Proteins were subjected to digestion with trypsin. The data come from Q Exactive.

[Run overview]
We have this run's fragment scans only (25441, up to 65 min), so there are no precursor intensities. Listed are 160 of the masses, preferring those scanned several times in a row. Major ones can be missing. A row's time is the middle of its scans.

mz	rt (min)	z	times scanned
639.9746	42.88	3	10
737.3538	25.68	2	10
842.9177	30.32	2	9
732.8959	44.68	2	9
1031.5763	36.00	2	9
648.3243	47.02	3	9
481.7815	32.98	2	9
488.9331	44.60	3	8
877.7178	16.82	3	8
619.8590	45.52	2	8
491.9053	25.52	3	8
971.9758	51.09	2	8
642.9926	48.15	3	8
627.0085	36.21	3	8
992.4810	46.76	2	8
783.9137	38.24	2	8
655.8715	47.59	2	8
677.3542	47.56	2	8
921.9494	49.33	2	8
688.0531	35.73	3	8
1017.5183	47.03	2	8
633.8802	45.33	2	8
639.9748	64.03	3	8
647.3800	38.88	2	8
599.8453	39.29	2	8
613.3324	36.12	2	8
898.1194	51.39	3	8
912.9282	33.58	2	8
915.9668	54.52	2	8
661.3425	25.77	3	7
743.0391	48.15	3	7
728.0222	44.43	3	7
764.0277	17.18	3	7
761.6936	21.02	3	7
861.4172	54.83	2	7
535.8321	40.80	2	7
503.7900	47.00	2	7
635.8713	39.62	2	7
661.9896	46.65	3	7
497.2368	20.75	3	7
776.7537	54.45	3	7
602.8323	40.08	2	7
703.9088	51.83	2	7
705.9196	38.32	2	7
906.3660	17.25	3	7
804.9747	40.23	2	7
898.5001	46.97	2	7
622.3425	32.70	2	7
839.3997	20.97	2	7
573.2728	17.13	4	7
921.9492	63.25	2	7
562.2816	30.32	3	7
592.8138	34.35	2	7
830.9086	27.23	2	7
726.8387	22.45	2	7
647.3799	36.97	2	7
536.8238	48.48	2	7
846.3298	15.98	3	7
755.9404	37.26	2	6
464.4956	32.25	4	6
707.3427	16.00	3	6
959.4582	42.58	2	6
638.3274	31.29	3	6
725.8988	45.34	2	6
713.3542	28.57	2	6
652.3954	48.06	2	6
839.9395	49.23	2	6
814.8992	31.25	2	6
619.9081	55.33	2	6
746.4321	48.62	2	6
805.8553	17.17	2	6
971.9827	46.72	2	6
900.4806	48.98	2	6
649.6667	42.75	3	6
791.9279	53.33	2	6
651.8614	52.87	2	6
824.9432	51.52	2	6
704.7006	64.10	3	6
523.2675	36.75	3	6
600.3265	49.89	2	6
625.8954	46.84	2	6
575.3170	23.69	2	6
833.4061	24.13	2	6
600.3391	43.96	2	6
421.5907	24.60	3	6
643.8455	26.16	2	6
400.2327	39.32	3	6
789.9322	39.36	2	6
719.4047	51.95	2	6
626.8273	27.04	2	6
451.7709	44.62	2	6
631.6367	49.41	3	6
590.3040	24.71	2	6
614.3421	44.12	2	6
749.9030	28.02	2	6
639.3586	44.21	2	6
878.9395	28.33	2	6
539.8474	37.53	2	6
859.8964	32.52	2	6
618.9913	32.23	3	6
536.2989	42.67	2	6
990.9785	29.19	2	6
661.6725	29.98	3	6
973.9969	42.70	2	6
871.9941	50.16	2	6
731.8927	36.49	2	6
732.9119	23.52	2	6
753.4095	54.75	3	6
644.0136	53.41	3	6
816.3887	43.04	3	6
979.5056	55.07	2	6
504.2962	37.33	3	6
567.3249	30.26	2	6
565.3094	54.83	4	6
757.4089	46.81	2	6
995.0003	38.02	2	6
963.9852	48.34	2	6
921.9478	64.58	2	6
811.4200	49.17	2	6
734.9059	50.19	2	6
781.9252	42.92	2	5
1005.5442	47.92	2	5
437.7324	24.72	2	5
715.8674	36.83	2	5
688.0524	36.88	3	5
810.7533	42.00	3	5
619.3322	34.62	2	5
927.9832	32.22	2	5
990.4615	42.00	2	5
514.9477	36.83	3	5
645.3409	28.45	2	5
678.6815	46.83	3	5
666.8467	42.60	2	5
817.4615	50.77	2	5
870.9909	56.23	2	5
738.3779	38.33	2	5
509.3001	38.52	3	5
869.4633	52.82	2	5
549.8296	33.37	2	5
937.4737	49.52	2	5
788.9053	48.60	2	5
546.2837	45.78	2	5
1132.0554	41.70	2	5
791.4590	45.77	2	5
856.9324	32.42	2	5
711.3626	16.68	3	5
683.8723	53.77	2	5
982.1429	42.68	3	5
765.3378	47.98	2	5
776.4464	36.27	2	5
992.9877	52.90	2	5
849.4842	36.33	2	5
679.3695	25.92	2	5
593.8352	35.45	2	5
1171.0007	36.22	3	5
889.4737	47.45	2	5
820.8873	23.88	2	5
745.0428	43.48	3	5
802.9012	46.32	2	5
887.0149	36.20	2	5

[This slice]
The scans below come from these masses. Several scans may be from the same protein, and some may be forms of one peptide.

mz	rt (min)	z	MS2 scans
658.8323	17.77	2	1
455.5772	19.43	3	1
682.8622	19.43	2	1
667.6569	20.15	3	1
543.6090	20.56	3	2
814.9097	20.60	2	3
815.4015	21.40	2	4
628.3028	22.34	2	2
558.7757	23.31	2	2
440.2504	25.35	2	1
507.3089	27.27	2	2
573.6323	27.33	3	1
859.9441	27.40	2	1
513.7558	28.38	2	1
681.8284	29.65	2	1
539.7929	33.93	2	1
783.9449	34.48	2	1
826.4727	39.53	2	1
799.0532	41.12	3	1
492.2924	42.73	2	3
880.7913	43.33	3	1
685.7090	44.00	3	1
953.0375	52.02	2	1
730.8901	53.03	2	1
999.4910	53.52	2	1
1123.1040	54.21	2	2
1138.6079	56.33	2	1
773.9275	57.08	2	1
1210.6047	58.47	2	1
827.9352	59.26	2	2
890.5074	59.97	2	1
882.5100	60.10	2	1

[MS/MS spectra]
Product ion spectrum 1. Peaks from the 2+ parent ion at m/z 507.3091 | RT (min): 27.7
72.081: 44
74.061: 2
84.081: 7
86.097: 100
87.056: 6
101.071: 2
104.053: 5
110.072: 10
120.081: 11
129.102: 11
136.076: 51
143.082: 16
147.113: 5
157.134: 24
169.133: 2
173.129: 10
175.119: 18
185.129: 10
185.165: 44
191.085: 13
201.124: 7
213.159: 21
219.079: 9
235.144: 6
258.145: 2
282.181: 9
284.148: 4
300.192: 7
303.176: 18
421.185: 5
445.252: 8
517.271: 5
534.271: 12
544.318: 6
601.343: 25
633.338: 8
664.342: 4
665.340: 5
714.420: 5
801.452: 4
Proposed peptides:
1) VLSLGVVNGR (confidence 0.99)
Peaks accounted for: [(72.081, "Imm-V"), (86.097, "Imm-L/I"), (87.056, "Imm-N"), (173.129, "int(LS-CO)"), (175.119, "y1"), (185.165, "a2"), (201.124, "int(LS)"), (213.159, "b2"), (258.145, "int(SLG)"), (282.181, "b3-H2O"), (300.192, "b3"), (445.252, "y4"), (544.318, "y5"), (601.343, "y6"), (714.420, "y7"), (801.452, "y8")]

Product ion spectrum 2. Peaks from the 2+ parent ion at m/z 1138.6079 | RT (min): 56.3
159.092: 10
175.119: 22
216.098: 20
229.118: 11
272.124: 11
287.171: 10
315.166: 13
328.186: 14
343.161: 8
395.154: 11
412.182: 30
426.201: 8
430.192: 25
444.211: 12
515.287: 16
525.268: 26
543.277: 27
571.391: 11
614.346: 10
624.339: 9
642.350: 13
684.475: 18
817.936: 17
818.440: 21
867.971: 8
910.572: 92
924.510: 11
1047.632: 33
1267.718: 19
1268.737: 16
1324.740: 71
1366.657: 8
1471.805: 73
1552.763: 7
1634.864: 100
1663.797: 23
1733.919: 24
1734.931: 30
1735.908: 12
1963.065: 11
Proposed peptides:
1) SAGVDLVYFGGYHPELGLLLR (confidence 0.99)
Peaks accounted for: [(175.119, "y1"), (216.098, "b3"), (229.118, "int(DL)"), (272.124, "int(GVD)"), (287.171, "a4"), (315.166, "b4"), (328.186, "int(VDL)"), (343.161, "int(AGVD)"), (412.182, "b5-H2O"), (430.192, "b5"), (525.268, "b6-H2O"), (543.277, "b6"), (571.391, "y5"), (624.339, "b7-H2O"), (642.350, "b7"), (684.475, "y6"), (817.936, "y14 2+"), (818.440, "y14 2+ 13C"), (910.572, "y8"), (1047.632, "y9"), (1267.718, "y11"), (1324.740, "y12"), (1366.657, "b13"), (1471.805, "y13"), (1634.864, "y14"), (1733.919, "y15"), (1734.931, "y15 13C")]

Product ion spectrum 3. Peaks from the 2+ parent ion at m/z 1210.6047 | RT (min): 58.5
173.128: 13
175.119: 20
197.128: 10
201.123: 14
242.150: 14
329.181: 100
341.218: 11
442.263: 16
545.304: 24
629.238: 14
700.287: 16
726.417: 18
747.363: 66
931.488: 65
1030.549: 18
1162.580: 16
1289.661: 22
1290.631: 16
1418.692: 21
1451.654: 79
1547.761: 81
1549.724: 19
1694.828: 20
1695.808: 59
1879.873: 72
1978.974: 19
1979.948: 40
Proposed peptides:
1) TVQLVNAFEEQMVALSDEQLR (confidence 0.99)
Peaks accounted for: [(173.128, "a2"), (175.119, "y1"), (201.123, "b2"), (242.150, "int(QL)"), (329.181, "b3"), (341.218, "int(VQL)"), (442.263, "b4"), (545.304, "y4"), (726.417, "b7"), (747.363, "y6"), (931.488, "y8"), (1030.549, "y9"), (1289.661, "y11"), (1418.692, "y12"), (1547.761, "y13"), (1694.828, "y14"), (1879.873, "y16"), (1978.974, "y17")]

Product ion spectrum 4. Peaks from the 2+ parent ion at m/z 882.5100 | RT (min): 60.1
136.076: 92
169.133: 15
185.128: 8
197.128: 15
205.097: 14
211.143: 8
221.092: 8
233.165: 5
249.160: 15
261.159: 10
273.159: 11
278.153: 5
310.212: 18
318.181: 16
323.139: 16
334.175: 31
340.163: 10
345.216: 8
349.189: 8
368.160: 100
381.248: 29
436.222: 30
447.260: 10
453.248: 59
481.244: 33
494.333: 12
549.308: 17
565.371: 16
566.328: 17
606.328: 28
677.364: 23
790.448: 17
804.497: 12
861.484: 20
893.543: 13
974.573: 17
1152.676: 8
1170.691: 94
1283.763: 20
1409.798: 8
Proposed peptides:
1) FGYILPVLALAGSLAMK (confidence 0.99)
Peaks accounted for: [(136.076, "Imm-Y"), (169.133, "int(PV-CO)"), (185.128, "int(LA)"), (197.128, "int(PV)"), (205.097, "b2"), (211.143, "int(LP)"), (221.092, "int(GY)"), (278.153, "y2"), (310.212, "int(LPV)"), (334.175, "int(GYI)"), (340.163, "a3"), (349.189, "y3"), (368.160, "b3"), (381.248, "int(PVLA)"), (447.260, "int(GYIL)"), (453.248, "a4"), (481.244, "b4"), (494.333, "int(PVLAL)"), (549.308, "y5"), (565.371, "int(PVLALA)"), (606.328, "y6"), (677.364, "y7"), (790.448, "b7"), (861.484, "y9"), (974.573, "b9"), (1152.676, "y12-H2O"), (1170.691, "y12"), (1283.763, "y13")]

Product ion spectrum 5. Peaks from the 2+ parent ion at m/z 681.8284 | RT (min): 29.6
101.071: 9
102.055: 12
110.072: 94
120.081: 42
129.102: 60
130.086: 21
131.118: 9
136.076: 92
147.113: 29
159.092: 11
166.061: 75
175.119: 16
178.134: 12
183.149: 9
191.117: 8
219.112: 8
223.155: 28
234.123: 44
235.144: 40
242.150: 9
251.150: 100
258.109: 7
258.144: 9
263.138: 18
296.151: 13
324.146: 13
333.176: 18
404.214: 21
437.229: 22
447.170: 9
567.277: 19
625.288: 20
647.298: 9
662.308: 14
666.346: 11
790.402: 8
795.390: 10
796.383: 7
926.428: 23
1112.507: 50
Proposed peptides:
1) IHWMEVYAGEK (confidence 0.99)
Peaks accounted for: [(102.055, "Imm-E"), (110.072, "Imm-H"), (129.102, "y1-H2O"), (130.086, "y1-NH3"), (136.076, "Imm-Y"), (147.113, "y1"), (159.092, "Imm-W"), (223.155, "a2"), (235.144, "int(VY-CO)"), (251.150, "b2"), (258.109, "int(AGE)"), (258.144, "y2-H2O"), (263.138, "int(VY)"), (296.151, "int(HW-CO)"), (324.146, "int(HW)"), (333.176, "y3"), (404.214, "y4"), (437.229, "b3"), (447.170, "int(WME)"), (567.277, "y5"), (625.288, "y10 2+"), (666.346, "y6"), (795.390, "y7"), (796.383, "b6"), (926.428, "y8"), (1112.507, "y9")]

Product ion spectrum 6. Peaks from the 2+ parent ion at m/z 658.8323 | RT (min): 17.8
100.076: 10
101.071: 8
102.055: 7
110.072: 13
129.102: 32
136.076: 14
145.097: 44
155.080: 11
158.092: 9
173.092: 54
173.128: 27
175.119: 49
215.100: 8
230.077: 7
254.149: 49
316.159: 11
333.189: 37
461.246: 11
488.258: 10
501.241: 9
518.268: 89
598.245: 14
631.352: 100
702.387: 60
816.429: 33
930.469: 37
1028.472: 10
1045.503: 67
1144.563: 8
Proposed peptides:
1) ATVDNNALGQGTR (confidence 0.99)
Peaks accounted for: [(101.071, "Imm-Q"), (145.097, "a2"), (155.080, "b2-H2O"), (158.092, "y1-NH3"), (173.092, "b2"), (175.119, "y1"), (215.100, "int(VD)"), (230.077, "int(DN)"), (254.149, "b3-H2O"), (316.159, "y3-NH3"), (333.189, "y3"), (461.246, "y4"), (501.241, "y5-NH3"), (518.268, "y5"), (598.245, "b6-NH3"), (631.352, "y6"), (702.387, "y7"), (816.429, "y8"), (930.469, "y9"), (1028.472, "y10-NH3"), (1045.503, "y10"), (1144.563, "y11")]

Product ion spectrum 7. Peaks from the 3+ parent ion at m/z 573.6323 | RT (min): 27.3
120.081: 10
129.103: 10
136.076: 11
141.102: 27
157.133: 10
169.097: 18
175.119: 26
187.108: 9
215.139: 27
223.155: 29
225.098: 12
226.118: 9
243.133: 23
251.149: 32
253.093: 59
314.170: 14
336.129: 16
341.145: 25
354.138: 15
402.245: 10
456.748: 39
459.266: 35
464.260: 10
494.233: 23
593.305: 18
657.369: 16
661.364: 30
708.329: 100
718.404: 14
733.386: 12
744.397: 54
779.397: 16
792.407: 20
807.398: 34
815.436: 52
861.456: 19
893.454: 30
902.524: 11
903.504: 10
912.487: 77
Proposed peptides:
1) HIGADVDVPAGDIGVGAR (confidence 0.99)
Peaks accounted for: [(141.102, "int(PA-CO)"), (169.097, "int(PA)"), (175.119, "y1"), (223.155, "a2"), (226.118, "int(PAG)"), (251.149, "b2"), (314.170, "int(VDV)"), (341.145, "int(PAGD)"), (402.245, "y4"), (456.748, "y10 2+"), (459.266, "y5"), (494.233, "b5"), (593.305, "b6"), (708.329, "b7"), (744.397, "y8"), (779.397, "a8"), (807.398, "b8"), (815.436, "y9"), (912.487, "y10")]

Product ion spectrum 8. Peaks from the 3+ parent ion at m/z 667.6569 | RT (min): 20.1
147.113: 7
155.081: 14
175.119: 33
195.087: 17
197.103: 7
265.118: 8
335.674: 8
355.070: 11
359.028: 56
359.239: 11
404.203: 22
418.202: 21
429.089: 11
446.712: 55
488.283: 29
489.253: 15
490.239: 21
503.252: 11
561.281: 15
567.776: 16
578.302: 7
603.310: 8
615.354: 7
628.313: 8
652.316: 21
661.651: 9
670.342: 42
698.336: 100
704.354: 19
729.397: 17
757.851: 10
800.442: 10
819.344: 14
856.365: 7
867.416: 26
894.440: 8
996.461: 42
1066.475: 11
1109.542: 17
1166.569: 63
Proposed peptides:
1) GRFEAHHGIEYTDEALR (confidence 0.99)
Peaks accounted for: [(175.119, "y1"), (195.087, "int(HG)"), (197.103, "b2-NH3"), (265.118, "int(YT)"), (359.239, "y3"), (418.202, "b7 2+"), (446.712, "b8 2+"), (488.283, "y4"), (490.239, "b4"), (503.252, "b9 2+"), (561.281, "b5"), (567.776, "b10 2+"), (603.310, "y5"), (652.316, "y11 2+"), (661.651, "parent-H2O 3+"), (670.342, "a6"), (698.336, "b6"), (704.354, "y6"), (867.416, "y7"), (996.461, "y8"), (1109.542, "y9"), (1166.569, "y10")]

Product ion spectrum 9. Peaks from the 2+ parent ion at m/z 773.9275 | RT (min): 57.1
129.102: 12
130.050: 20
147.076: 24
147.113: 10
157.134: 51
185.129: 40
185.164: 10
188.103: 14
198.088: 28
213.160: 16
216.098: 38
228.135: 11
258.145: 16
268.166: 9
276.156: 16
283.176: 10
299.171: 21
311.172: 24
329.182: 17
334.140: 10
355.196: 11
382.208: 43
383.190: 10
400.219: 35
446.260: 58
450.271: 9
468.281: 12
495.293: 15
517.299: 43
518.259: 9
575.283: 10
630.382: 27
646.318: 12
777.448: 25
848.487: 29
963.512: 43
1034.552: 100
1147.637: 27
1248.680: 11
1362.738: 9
Proposed peptides:
1) ALNTLADAFLAGIEK (confidence 0.99)
Peaks accounted for: [(129.102, "y1-H2O"), (147.113, "y1"), (157.134, "a2"), (185.129, "b2"), (188.103, "int(NT-CO)"), (198.088, "int(NT-H2O)"), (216.098, "int(NT)"), (228.135, "int(LN)"), (258.145, "y2-H2O"), (276.156, "y2"), (299.171, "b3"), (311.172, "int(LNT-H2O)"), (329.182, "int(LNT)"), (334.140, "int(DAF)"), (382.208, "b4-H2O"), (383.190, "b4-NH3"), (400.219, "b4"), (446.260, "y4"), (495.293, "b5-H2O"), (517.299, "y5"), (630.382, "y6"), (777.448, "y7"), (848.487, "y8"), (963.512, "y9"), (1034.552, "y10"), (1147.637, "y11"), (1248.680, "y12"), (1362.738, "y13")]

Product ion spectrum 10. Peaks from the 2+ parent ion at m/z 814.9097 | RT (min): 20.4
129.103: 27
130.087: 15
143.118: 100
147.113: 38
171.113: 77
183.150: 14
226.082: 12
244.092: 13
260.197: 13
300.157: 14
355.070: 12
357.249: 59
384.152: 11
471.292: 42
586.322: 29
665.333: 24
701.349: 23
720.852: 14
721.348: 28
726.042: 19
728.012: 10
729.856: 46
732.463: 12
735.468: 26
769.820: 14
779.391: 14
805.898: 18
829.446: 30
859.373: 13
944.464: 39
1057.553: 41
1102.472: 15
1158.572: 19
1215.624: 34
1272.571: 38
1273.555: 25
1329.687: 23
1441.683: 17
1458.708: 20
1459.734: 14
Proposed peptides:
1) AVENGTLDKDDNPLK (confidence 0.99)
Peaks accounted for: [(129.103, "y1-H2O"), (130.087, "y1-NH3"), (143.118, "a2"), (147.113, "y1"), (171.113, "b2"), (226.082, "int(EN-H2O)"), (244.092, "int(EN)"), (260.197, "y2"), (300.157, "b3"), (357.249, "y3"), (471.292, "y4"), (586.322, "y5"), (665.333, "y12 2+"), (701.349, "y6"), (720.852, "y13-H2O 2+"), (721.348, "y13-NH3 2+"), (729.856, "y13 2+"), (779.391, "y14 2+"), (805.898, "parent-H2O 2+"), (829.446, "y7"), (944.464, "y8"), (1057.553, "y9"), (1215.624, "y11"), (1272.571, "b12"), (1441.683, "y13-NH3"), (1458.708, "y13")]

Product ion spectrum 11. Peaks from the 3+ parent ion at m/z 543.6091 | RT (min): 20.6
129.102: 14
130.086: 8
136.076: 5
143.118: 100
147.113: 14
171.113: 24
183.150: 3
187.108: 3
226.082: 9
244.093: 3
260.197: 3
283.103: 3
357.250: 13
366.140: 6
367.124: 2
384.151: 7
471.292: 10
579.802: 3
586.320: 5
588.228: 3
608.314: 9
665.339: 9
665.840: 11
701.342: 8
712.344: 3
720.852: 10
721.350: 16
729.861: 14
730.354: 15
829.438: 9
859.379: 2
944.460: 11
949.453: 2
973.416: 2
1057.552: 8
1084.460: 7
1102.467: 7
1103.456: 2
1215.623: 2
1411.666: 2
Same neutral mass as scan 10, at another charge and at about the same time. The peaks in common include scan 10's y5, y6, y7, y8, y9, y11, y12 2+ and y13 2+.
Proposed peptides:
1) AVENGTLDKDDNPLK (confidence 0.99)
Peaks accounted for: [(129.102, "y1-H2O"), (130.086, "y1-NH3"), (143.118, "a2"), (147.113, "y1"), (171.113, "b2"), (226.082, "int(EN-H2O)"), (244.093, "int(EN)"), (260.197, "y2"), (357.250, "y3"), (471.292, "y4"), (579.802, "y10 2+"), (586.320, "y5"), (608.314, "y11 2+"), (665.339, "y12 2+"), (665.840, "y12 2+ 13C"), (701.342, "y6"), (720.852, "y13-H2O 2+"), (721.350, "y13-NH3 2+"), (729.861, "y13 2+"), (829.438, "y7"), (944.460, "y8"), (1057.552, "y9"), (1215.623, "y11")]

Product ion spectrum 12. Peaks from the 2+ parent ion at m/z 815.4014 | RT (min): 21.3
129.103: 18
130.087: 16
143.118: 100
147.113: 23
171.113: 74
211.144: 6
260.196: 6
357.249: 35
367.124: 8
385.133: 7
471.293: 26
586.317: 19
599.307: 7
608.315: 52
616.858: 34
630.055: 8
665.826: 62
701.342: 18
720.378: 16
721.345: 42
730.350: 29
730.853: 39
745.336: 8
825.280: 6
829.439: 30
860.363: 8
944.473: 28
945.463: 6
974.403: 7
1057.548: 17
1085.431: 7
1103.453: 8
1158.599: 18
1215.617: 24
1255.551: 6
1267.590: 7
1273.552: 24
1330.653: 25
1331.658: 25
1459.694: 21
Against scan 11, this peptide measures about 0.98 Da heavier. Recurring here: that scan's y4, y5, y6, y7, y8, y9, y11 and y11 2+. Shifted by that mass, divided by the ion's charge: scan 11's y12 2+ to 665.826, y13 2+ to 730.350.
Proposed peptides:
1) AVEN[Deamidated]GTLDKDDNPLK (confidence 0.99)
Peaks accounted for: [(129.103, "y1-H2O"), (130.087, "y1-NH3"), (143.118, "a2"), (147.113, "y1"), (171.113, "b2"), (211.144, "int(PL)"), (260.196, "y2"), (357.249, "y3"), (471.293, "y4"), (586.317, "y5"), (599.307, "y11-H2O 2+"), (608.315, "y11 2+"), (665.826, "y12 2+"), (701.342, "y6"), (721.345, "y13-H2O 2+"), (730.350, "y13 2+"), (730.853, "y13 2+ 13C"), (829.439, "y7"), (944.473, "y8"), (1057.548, "y9"), (1158.599, "y10"), (1215.617, "y11"), (1255.551, "b12-H2O"), (1273.552, "b12"), (1330.653, "y12"), (1331.658, "y12 13C"), (1459.694, "y13")]

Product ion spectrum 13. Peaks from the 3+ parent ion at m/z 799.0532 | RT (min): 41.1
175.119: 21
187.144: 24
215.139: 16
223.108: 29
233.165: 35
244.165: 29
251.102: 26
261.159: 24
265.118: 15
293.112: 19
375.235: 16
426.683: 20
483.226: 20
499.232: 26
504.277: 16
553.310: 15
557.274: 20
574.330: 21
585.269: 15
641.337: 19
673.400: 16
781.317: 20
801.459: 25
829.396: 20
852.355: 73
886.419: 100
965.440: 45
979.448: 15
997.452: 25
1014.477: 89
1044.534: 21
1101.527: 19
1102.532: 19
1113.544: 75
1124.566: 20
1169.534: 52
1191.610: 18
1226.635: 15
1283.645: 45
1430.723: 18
Proposed peptides:
1) NAHGDNTAALFGIVQGGMHESLR (confidence 0.90)
Peaks accounted for: [(175.119, "y1"), (233.165, "int(LF-CO)"), (261.159, "int(LF)"), (375.235, "y3"), (426.683, "b9 2+"), (483.226, "b10 2+"), (499.232, "y9-NH3 2+"), (504.277, "y4"), (557.274, "y10 2+"), (585.269, "b12 2+"), (641.337, "y5"), (781.317, "b8"), (829.396, "y7"), (852.355, "b9"), (886.419, "y8"), (965.440, "b10"), (997.452, "y9-NH3"), (1014.477, "y9"), (1113.544, "y10"), (1169.534, "b12"), (1226.635, "y11"), (1283.645, "y12"), (1430.723, "y13")]

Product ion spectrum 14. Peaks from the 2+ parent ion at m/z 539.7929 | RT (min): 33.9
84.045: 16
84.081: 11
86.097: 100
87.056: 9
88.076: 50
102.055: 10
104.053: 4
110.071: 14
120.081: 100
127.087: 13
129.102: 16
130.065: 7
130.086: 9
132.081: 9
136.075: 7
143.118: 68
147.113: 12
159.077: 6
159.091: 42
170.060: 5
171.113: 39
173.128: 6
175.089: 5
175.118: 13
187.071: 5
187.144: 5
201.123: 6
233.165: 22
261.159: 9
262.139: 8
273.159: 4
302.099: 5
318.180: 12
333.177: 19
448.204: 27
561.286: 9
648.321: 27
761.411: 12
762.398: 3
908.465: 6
Proposed peptides:
1) AVFLSLN[Deamidated]ADK (confidence 0.99)
Peaks accounted for: [(84.081, "Imm-K-NH3"), (86.097, "Imm-L/I"), (120.081, "Imm-F"), (129.102, "y1-H2O"), (130.086, "y1-NH3"), (143.118, "a2"), (147.113, "y1"), (159.077, "int(N[Deamidated]A-CO)"), (171.113, "b2"), (173.128, "int(LS-CO)"), (187.071, "int(N[Deamidated]A)"), (201.123, "int(LS)"), (233.165, "int(FL-CO)"), (261.159, "int(FL)"), (262.139, "y2"), (302.099, "int(N[Deamidated]AD)"), (318.180, "b3"), (333.177, "y3"), (448.204, "y4"), (561.286, "y5"), (648.321, "y6"), (761.411, "y7"), (908.465, "y8")]

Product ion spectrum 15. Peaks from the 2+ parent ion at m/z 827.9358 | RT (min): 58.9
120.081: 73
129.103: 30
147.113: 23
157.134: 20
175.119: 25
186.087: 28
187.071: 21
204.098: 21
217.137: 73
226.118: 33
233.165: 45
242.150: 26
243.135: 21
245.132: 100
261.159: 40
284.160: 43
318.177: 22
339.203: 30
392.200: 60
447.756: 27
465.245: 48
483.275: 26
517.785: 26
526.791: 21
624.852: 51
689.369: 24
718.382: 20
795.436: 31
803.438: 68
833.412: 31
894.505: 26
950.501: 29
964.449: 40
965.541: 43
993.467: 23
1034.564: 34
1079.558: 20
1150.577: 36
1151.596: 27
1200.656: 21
Proposed peptides:
1) MLFIAEFPQLFGNK (confidence 0.99)
Peaks accounted for: [(120.081, "Imm-F"), (129.103, "y1-H2O"), (147.113, "y1"), (217.137, "a2"), (226.118, "int(PQ)"), (242.150, "int(QL)"), (245.132, "b2"), (261.159, "y2"), (318.177, "y3"), (339.203, "int(PQL)"), (392.200, "b3"), (465.245, "y4"), (689.369, "y6-NH3"), (803.438, "y7"), (950.501, "y8"), (1079.558, "y9"), (1150.577, "y10")]

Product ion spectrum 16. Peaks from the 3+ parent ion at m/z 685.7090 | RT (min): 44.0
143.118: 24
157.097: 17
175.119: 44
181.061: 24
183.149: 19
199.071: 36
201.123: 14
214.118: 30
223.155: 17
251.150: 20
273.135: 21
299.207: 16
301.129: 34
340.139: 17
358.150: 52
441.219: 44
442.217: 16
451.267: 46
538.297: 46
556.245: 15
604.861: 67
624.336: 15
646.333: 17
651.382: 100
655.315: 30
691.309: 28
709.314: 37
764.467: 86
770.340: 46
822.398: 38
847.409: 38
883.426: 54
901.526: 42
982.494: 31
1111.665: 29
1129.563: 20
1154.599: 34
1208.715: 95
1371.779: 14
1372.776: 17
Proposed peptides:
1) GVGIGYHYPPIHLLSLYR (confidence 0.99)
Peaks accounted for: [(157.097, "b2"), (175.119, "y1"), (201.123, "int(LS)"), (214.118, "b3"), (223.155, "int(IH-CO)"), (251.150, "int(IH)"), (273.135, "int(YH-CO)"), (301.129, "int(YH)"), (358.150, "int(GYH)"), (451.267, "y3"), (538.297, "y4"), (604.861, "y10 2+"), (646.333, "b12 2+"), (651.382, "y5"), (764.467, "y6"), (847.409, "b8"), (901.526, "y7"), (1111.665, "y9"), (1154.599, "b11"), (1208.715, "y10"), (1371.779, "y11"), (1372.776, "y11 13C")]

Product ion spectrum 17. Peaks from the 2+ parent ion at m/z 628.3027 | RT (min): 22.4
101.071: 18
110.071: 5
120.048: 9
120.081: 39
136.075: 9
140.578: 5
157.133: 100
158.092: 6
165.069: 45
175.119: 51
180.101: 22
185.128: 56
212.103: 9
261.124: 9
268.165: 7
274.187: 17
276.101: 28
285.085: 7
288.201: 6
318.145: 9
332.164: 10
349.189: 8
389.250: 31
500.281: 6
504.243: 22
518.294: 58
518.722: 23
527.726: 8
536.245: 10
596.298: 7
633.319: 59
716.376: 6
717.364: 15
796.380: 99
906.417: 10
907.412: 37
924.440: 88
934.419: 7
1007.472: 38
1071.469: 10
Proposed peptides:
1) ALM[Oxidation]QYDETLR (confidence 0.99)
Peaks accounted for: [(101.071, "Imm-Q"), (136.075, "Imm-Y"), (157.133, "a2"), (158.092, "y1-NH3"), (175.119, "y1"), (185.128, "b2"), (261.124, "int(LM[Oxidation])"), (268.165, "b3-CH4SO"), (276.101, "int(M[Oxidation]Q)"), (288.201, "y2"), (332.164, "b3"), (389.250, "y3"), (500.281, "y4-H2O"), (504.243, "y8-CH4SO 2+"), (518.294, "y4"), (527.726, "y8-NH3 2+"), (536.245, "y8 2+"), (633.319, "y5"), (796.380, "y6"), (906.417, "y7-H2O"), (907.412, "y7-NH3"), (924.440, "y7"), (1007.472, "y8-CH4SO"), (1071.469, "y8")]

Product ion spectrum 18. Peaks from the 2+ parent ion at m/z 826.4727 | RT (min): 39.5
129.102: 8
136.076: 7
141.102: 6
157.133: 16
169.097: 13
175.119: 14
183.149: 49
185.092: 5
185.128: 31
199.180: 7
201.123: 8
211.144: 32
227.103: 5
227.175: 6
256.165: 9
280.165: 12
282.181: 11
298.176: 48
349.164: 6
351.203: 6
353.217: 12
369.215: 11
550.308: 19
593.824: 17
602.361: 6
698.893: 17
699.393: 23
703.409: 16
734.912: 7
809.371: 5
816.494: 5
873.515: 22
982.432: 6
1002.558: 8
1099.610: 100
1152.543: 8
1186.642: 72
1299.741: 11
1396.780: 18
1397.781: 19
Proposed peptides:
1) ALAPISPEGLTTQVVR (confidence 0.99)
Peaks accounted for: [(141.102, "int(AP-CO)"), (157.133, "a2"), (169.097, "int(AP)"), (175.119, "y1"), (183.149, "int(PI-CO)"), (185.092, "int(SP)"), (185.128, "b2"), (201.123, "int(IS)"), (211.144, "int(PI)"), (227.103, "int(PE)"), (256.165, "b3"), (280.165, "int(PIS-H2O)"), (282.181, "int(LAP)"), (298.176, "int(PIS)"), (353.217, "b4"), (369.215, "int(APIS)"), (550.308, "y10 2+"), (593.824, "y11 2+"), (602.361, "y5"), (698.893, "y13 2+"), (699.393, "y13 2+ 13C"), (703.409, "y6"), (816.494, "y7"), (873.515, "y8"), (1002.558, "y9"), (1099.610, "y10"), (1186.642, "y11"), (1396.780, "y13"), (1397.781, "y13 13C")]

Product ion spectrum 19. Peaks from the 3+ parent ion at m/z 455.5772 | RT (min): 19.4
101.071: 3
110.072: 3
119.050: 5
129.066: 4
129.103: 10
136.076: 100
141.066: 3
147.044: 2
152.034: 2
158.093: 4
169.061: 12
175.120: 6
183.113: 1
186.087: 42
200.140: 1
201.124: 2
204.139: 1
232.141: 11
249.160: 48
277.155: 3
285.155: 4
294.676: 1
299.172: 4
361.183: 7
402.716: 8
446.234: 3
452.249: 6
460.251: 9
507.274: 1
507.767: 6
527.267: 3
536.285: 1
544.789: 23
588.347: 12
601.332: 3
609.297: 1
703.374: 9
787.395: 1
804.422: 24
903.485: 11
Proposed peptides:
1) YIGQVTDKVEGR (confidence 0.99)
Peaks accounted for: [(101.071, "Imm-Q"), (136.076, "Imm-Y"), (158.093, "y1-NH3"), (175.120, "y1"), (183.113, "int(VT-H2O)"), (186.087, "int(GQ)"), (201.124, "int(VT)"), (232.141, "y2"), (249.160, "a2"), (277.155, "b2"), (285.155, "int(GQV)"), (294.676, "y5 2+"), (299.172, "int(IGQ)"), (361.183, "y3"), (402.716, "y7 2+"), (452.249, "y8 2+"), (460.251, "y4"), (507.274, "y9-H2O 2+"), (507.767, "y9-NH3 2+"), (544.789, "y10 2+"), (588.347, "y5"), (601.332, "y11 2+"), (703.374, "y6"), (787.395, "y7-NH3"), (804.422, "y7"), (903.485, "y8")]

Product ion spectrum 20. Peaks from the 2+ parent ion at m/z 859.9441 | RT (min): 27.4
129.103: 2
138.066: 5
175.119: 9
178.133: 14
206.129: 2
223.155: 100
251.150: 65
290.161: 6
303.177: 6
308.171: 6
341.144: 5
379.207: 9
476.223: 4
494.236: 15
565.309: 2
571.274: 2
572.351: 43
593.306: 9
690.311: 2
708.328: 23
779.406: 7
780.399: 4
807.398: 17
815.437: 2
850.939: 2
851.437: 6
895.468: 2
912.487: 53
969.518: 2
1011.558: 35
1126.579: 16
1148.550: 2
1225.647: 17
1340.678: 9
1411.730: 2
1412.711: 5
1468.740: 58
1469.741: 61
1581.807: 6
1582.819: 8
Same neutral mass as scan 7, in a different charge state and at about the same time. Recurring here: scan 7's b2, b5, b6, b7, b8, y1, y9 and y10.
Proposed peptides:
1) HIGADVDVPAGDIGVGAR (confidence 0.99)
Peaks accounted for: [(175.119, "y1"), (223.155, "a2"), (251.150, "b2"), (290.161, "b3-H2O"), (303.177, "y3"), (308.171, "b3"), (341.144, "int(PAGD)"), (379.207, "b4"), (476.223, "b5-H2O"), (494.236, "b5"), (565.309, "a6"), (572.351, "y6"), (593.306, "b6"), (708.328, "b7"), (779.406, "a8"), (807.398, "b8"), (815.437, "y9"), (850.939, "parent-H2O 2+"), (851.437, "parent-NH3 2+"), (895.468, "y10-NH3"), (912.487, "y10"), (1011.558, "y11"), (1126.579, "y12"), (1225.647, "y13"), (1340.678, "y14"), (1468.740, "y16"), (1469.741, "y16 13C"), (1581.807, "y17"), (1582.819, "y17 13C")]

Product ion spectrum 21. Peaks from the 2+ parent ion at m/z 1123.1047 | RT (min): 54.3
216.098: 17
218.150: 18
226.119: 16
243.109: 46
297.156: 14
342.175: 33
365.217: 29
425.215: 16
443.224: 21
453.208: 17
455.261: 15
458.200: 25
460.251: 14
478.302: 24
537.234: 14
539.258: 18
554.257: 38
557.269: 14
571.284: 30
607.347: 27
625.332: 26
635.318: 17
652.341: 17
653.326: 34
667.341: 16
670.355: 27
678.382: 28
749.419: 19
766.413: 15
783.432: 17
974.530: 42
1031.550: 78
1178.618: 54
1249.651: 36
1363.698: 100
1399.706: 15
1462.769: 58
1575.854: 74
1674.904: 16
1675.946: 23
Proposed peptides:
1) LSQNQVLVNAFGPQAAELFAK (confidence 0.99)
Peaks accounted for: [(216.098, "int(SQ)"), (218.150, "y2"), (226.119, "int(PQ)"), (243.109, "int(QN)"), (297.156, "int(PQA)"), (342.175, "int(NQV)"), (365.217, "y3"), (425.215, "b4-H2O"), (443.224, "b4"), (455.261, "int(NQVL)"), (458.200, "int(SQNQ)"), (478.302, "y4"), (554.257, "b5-NH3"), (571.284, "b5"), (607.347, "y5"), (625.332, "y12 2+"), (652.341, "b6-H2O"), (653.326, "b6-NH3"), (670.355, "b6"), (678.382, "y6"), (749.419, "y7"), (766.413, "b7-NH3"), (783.432, "b7"), (974.530, "y9"), (1031.550, "y10"), (1178.618, "y11"), (1249.651, "y12"), (1363.698, "y13"), (1462.769, "y14"), (1575.854, "y15"), (1674.904, "y16")]

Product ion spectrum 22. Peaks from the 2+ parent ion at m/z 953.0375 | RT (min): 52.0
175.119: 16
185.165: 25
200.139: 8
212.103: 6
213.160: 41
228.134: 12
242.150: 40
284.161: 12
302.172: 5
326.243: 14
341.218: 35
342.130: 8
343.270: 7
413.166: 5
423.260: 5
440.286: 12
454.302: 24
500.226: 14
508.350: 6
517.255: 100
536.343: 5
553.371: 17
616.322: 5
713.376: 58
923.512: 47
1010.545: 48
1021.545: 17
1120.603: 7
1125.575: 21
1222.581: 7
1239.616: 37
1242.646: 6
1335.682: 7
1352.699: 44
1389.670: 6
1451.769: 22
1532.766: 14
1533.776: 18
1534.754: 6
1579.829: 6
Proposed peptides:
1) LVLQVLNDSPLPVPNMR (confidence 0.99)
Peaks accounted for: [(175.119, "y1"), (185.165, "a2"), (200.139, "int(QV-CO)"), (212.103, "int(PN)"), (213.160, "b2"), (228.134, "int(QV)"), (242.150, "int(LQ)"), (326.243, "b3"), (341.218, "int(VLQ)"), (440.286, "int(VLQV)"), (454.302, "b4"), (500.226, "y4-NH3"), (517.255, "y4"), (536.343, "b5-NH3"), (553.371, "b5"), (616.322, "y5"), (713.376, "y6"), (923.512, "y8"), (1010.545, "y9"), (1125.575, "y10"), (1222.581, "y11-NH3"), (1239.616, "y11"), (1335.682, "y12-NH3"), (1352.699, "y12"), (1451.769, "y13"), (1579.829, "y14")]

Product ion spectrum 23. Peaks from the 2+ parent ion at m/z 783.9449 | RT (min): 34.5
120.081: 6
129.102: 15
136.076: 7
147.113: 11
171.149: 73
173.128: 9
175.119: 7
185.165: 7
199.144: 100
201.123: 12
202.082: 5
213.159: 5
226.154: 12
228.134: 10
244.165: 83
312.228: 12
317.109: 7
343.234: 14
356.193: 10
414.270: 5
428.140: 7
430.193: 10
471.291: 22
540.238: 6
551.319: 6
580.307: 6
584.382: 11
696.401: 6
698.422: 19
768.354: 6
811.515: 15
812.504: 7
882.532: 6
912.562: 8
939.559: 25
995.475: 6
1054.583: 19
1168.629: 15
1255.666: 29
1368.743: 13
Proposed peptides:
1) VVLSSYIRAKM[Oxidation]QR (confidence 0.45)
Peaks accounted for: [(136.076, "Imm-Y"), (171.149, "a2"), (175.119, "y1"), (199.144, "b2"), (312.228, "b3"), (1168.629, "y9"), (1255.666, "y10"), (1368.743, "y11")]

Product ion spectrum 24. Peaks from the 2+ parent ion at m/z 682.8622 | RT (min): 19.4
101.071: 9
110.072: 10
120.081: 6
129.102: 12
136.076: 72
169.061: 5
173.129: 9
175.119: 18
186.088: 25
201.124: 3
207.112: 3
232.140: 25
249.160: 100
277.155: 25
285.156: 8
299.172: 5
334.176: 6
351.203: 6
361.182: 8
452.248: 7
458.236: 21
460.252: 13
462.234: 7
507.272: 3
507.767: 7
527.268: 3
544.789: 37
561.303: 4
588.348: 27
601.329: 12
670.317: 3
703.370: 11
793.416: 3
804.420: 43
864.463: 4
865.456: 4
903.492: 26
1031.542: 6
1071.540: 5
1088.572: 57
Same neutral mass as scan 19, at another charge and at about the same time. Shared peaks include scan 19's y4, y5, y6, y7, y8, y8 2+, y10 2+ and y11 2+.
Proposed peptides:
1) YIGQVTDKVEGR (confidence 0.99)
Peaks accounted for: [(101.071, "Imm-Q"), (136.076, "Imm-Y"), (173.129, "int(VT-CO)"), (175.119, "y1"), (186.088, "int(GQ)"), (201.124, "int(VT)"), (232.140, "y2"), (249.160, "a2"), (277.155, "b2"), (285.156, "int(GQV)"), (299.172, "int(IGQ)"), (334.176, "b3"), (361.182, "y3"), (452.248, "y8 2+"), (460.252, "y4"), (462.234, "b4"), (507.272, "y9-H2O 2+"), (507.767, "y9-NH3 2+"), (544.789, "y10 2+"), (561.303, "b5"), (588.348, "y5"), (601.329, "y11 2+"), (703.370, "y6"), (804.420, "y7"), (903.492, "y8"), (1031.542, "y9"), (1071.540, "y10-NH3"), (1088.572, "y10")]

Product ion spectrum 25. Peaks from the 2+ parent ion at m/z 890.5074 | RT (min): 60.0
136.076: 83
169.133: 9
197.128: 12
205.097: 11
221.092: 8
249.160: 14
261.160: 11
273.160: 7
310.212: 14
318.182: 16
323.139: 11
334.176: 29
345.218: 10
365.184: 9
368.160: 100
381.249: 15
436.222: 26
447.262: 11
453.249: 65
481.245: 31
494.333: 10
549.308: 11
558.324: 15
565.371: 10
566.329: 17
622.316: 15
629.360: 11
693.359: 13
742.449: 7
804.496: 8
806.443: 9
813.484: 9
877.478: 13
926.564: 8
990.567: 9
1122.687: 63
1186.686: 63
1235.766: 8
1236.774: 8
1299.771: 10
Relative to scan 4, the neutral mass is about 15.99 Da heavier. Recurring here: scan 4's b2, b3 and b4. Shifted by that mass: scan 4's y3 to 365.184, y6 to 622.316, y7 to 693.359, y9 to 877.478, y12 to 1186.686.
Proposed peptides:
1) FGYILPVLALAGSLAM[Oxidation]K (confidence 0.99)
Peaks accounted for: [(136.076, "Imm-Y"), (169.133, "int(PV-CO)"), (197.128, "int(PV)"), (205.097, "b2"), (221.092, "int(GY)"), (310.212, "int(LPV)"), (334.176, "int(GYI)"), (365.184, "y3"), (368.160, "b3"), (381.249, "int(PVLA)"), (447.262, "int(GYIL)"), (453.249, "a4"), (481.245, "b4"), (494.333, "int(PVLAL)"), (558.324, "y6-CH4SO"), (565.371, "int(PVLALA)"), (622.316, "y6"), (629.360, "y7-CH4SO"), (693.359, "y7"), (742.449, "y8-CH4SO"), (806.443, "y8"), (813.484, "y9-CH4SO"), (877.478, "y9"), (926.564, "y10-CH4SO"), (990.567, "y10"), (1122.687, "y12-CH4SO"), (1186.686, "y12"), (1235.766, "y13-CH4SO"), (1236.774, "y13-CH4SO 13C"), (1299.771, "y13")]

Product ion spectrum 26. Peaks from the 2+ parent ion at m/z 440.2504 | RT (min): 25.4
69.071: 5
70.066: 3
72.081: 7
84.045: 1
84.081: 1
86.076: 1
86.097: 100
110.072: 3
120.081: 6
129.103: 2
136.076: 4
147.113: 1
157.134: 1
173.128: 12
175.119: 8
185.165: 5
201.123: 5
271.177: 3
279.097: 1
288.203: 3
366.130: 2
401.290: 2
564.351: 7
Proposed peptides:
1) ISDYLIR (confidence 0.95)
Peaks accounted for: [(86.097, "Imm-L/I"), (136.076, "Imm-Y"), (173.128, "a2"), (175.119, "y1"), (201.123, "b2"), (271.177, "y2-NH3"), (279.097, "int(DY)"), (288.203, "y2"), (366.130, "int(SDY)"), (401.290, "y3"), (564.351, "y4")]

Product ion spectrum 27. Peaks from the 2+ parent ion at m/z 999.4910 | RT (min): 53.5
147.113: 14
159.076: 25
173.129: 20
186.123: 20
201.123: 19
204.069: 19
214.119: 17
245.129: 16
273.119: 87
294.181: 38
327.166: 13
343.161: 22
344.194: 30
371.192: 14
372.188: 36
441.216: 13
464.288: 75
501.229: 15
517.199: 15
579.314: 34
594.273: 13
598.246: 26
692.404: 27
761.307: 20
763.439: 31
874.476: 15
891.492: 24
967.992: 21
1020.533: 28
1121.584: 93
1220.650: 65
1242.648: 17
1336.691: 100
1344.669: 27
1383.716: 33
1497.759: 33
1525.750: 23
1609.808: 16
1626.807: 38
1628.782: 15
Proposed peptides:
1) SANVENYVTEQALDGLFK (confidence 0.99)
Peaks accounted for: [(147.113, "y1"), (159.076, "b2"), (173.129, "int(VT-CO)"), (186.123, "int(NV-CO)"), (201.123, "int(VT)"), (214.119, "int(NV)"), (273.119, "b3"), (294.181, "y2"), (343.161, "int(NVE)"), (344.194, "a4"), (372.188, "b4"), (464.288, "y4"), (501.229, "b5"), (579.314, "y5"), (598.246, "b6-NH3"), (692.404, "y6"), (761.307, "b7-NH3"), (763.439, "y7"), (874.476, "y8-NH3"), (891.492, "y8"), (1020.533, "y9"), (1121.584, "y10"), (1220.650, "y11"), (1383.716, "y12"), (1497.759, "y13"), (1626.807, "y14")]

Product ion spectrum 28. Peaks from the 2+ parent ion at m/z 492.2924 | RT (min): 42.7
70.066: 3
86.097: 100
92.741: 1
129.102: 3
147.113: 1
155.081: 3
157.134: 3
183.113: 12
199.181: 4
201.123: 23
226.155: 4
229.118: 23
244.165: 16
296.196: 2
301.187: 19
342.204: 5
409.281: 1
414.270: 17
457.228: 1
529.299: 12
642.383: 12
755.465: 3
Proposed peptides:
1) LDLLDLGPK (confidence 0.70)
2) IDLLDLGPK (confidence 0.30)
The I/L forms fit the peaks equally well.
Peaks accounted for under the best match: [(70.066, "Imm-P"), (86.097, "Imm-L/I"), (129.102, "y1-H2O"), (147.113, "y1"), (155.081, "int(GP)"), (201.123, "a2"), (226.155, "y2-H2O"), (229.118, "b2"), (244.165, "y2"), (301.187, "y3"), (342.204, "b3"), (414.270, "y4"), (457.228, "int(DLLD)"), (529.299, "y5"), (642.383, "y6"), (755.465, "y7")]

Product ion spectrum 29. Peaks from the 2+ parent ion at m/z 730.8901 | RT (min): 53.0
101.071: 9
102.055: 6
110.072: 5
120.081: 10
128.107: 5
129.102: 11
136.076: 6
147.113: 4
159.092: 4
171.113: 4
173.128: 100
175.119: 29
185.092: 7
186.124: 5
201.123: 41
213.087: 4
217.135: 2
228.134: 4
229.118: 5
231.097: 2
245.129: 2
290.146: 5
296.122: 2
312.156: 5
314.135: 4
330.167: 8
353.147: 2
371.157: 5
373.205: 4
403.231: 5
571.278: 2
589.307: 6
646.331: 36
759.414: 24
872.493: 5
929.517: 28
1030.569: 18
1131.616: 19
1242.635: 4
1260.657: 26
Proposed peptides:
1) TVETTGLLGWLDR (confidence 0.99)
Peaks accounted for: [(102.055, "Imm-E"), (159.092, "Imm-W"), (171.113, "int(GL)"), (173.128, "a2"), (175.119, "y1"), (201.123, "b2"), (213.087, "int(ET-H2O)"), (229.118, "int(VE)"), (231.097, "int(ET)"), (290.146, "y2"), (312.156, "b3-H2O"), (330.167, "b3"), (373.205, "int(TTGL)"), (403.231, "y3"), (571.278, "b6-H2O"), (589.307, "y4"), (646.331, "y5"), (759.414, "y6"), (872.493, "y7"), (929.517, "y8"), (1030.569, "y9"), (1131.616, "y10"), (1260.657, "y11")]

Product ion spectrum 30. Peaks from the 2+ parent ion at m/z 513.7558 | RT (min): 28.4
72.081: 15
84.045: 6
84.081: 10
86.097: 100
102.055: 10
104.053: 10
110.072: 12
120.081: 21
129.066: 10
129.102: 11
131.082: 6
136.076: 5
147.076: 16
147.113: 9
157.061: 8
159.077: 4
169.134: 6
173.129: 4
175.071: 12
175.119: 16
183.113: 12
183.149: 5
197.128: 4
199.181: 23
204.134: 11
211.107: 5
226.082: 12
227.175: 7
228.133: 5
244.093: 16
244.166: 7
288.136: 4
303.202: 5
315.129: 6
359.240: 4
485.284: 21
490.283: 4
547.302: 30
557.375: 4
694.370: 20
Proposed peptides:
1) SSSAFGMLAR (confidence 0.99)
Peaks accounted for: [(86.097, "Imm-L/I"), (104.053, "Imm-M"), (120.081, "Imm-F"), (131.082, "int(SA-CO)"), (147.076, "a2"), (157.061, "b2-H2O"), (159.077, "int(SA)"), (175.071, "b2"), (175.119, "y1"), (244.093, "b3-H2O"), (315.129, "b4-H2O"), (359.240, "y3"), (490.283, "y4"), (547.302, "y5"), (694.370, "y6")]

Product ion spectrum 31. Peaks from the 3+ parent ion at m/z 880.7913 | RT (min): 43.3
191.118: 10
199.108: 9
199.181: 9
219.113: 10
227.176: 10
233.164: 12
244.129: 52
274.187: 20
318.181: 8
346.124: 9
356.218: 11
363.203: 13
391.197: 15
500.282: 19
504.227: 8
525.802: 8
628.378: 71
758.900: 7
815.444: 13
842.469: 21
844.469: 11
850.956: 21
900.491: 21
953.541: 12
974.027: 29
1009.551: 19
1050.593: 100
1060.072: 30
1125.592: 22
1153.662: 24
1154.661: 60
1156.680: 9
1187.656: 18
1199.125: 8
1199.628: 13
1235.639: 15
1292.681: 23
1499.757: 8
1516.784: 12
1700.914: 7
Proposed peptides:
1) TAAFMTAFVAINSQHPPLDKPEVR (confidence 0.99)
Peaks accounted for: [(191.118, "int(AF-CO)"), (219.113, "int(AF)"), (244.129, "b3"), (274.187, "y2"), (318.181, "int(AFV)"), (363.203, "y6-H2O 2+"), (391.197, "b4"), (500.282, "y4"), (504.227, "b5-H2O"), (525.802, "y9 2+"), (628.378, "y5"), (758.900, "y13 2+"), (815.444, "y14 2+"), (850.956, "y15 2+"), (900.491, "y16 2+"), (953.541, "y8"), (974.027, "y17 2+"), (1009.551, "y18 2+"), (1050.593, "y9"), (1060.072, "y19 2+"), (1125.592, "y20 2+"), (1187.656, "y10"), (1199.125, "y21 2+"), (1199.628, "y21 2+ 13C"), (1499.757, "y13-NH3"), (1516.784, "y13"), (1700.914, "y15")]

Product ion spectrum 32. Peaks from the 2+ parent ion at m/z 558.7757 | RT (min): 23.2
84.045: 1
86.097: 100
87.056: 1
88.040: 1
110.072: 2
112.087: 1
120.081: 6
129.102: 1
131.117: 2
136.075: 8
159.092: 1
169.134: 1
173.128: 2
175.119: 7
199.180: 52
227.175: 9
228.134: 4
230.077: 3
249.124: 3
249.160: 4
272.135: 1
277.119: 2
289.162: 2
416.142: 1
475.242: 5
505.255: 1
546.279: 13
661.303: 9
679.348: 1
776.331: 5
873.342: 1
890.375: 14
Proposed peptides:
1) LINDDAWNR (confidence 0.99)
Peaks accounted for: [(86.097, "Imm-L/I"), (87.056, "Imm-N"), (88.040, "Imm-D"), (112.087, "Imm-R-NH3"), (159.092, "Imm-W"), (175.119, "y1"), (199.180, "a2"), (227.175, "b2"), (228.134, "int(IN)"), (230.077, "int(ND)"), (272.135, "y2-NH3"), (289.162, "y2"), (416.142, "int(NDDA)"), (475.242, "y3"), (546.279, "y4"), (661.303, "y5"), (776.331, "y6"), (873.342, "y7-NH3"), (890.375, "y7")]

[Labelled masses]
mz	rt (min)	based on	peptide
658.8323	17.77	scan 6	ATVDNNALGQGTR
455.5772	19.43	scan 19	YIGQVTDKVEGR
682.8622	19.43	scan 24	YIGQVTDKVEGR
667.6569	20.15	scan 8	GRFEAHHGIEYTDEALR
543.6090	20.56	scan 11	AVENGTLDKDDNPLK
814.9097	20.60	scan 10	AVENGTLDKDDNPLK
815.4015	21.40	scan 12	AVEN[Deamidated]GTLDKDDNPLK
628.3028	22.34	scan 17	ALM[Oxidation]QYDETLR
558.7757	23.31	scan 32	LINDDAWNR
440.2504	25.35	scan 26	ISDYLIR
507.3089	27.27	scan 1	VLSLGVVNGR
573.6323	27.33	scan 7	HIGADVDVPAGDIGVGAR
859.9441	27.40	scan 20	HIGADVDVPAGDIGVGAR
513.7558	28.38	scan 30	SSSAFGMLAR
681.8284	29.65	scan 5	IHWMEVYAGEK
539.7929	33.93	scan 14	AVFLSLN[Deamidated]ADK
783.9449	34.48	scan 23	VVLSSYIRAKM[Oxidation]QR (only a guess)
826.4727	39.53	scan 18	ALAPISPEGLTTQVVR
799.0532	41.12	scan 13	NAHGDNTAALFGIVQGGMHESLR
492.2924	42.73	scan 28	LDLLDLGPK (I or L uncertain)
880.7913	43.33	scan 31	TAAFMTAFVAINSQHPPLDKPEVR
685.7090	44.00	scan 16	GVGIGYHYPPIHLLSLYR
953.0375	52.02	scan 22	LVLQVLNDSPLPVPNMR
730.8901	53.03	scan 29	TVETTGLLGWLDR
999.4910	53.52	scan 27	SANVENYVTEQALDGLFK
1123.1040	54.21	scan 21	LSQNQVLVNAFGPQAAELFAK
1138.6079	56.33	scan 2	SAGVDLVYFGGYHPELGLLLR
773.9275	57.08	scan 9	ALNTLADAFLAGIEK
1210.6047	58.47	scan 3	TVQLVNAFEEQMVALSDEQLR
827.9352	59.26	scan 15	MLFIAEFPQLFGNK
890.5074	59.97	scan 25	FGYILPVLALAGSLAM[Oxidation]K
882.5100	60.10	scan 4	FGYILPVLALAGSLAMK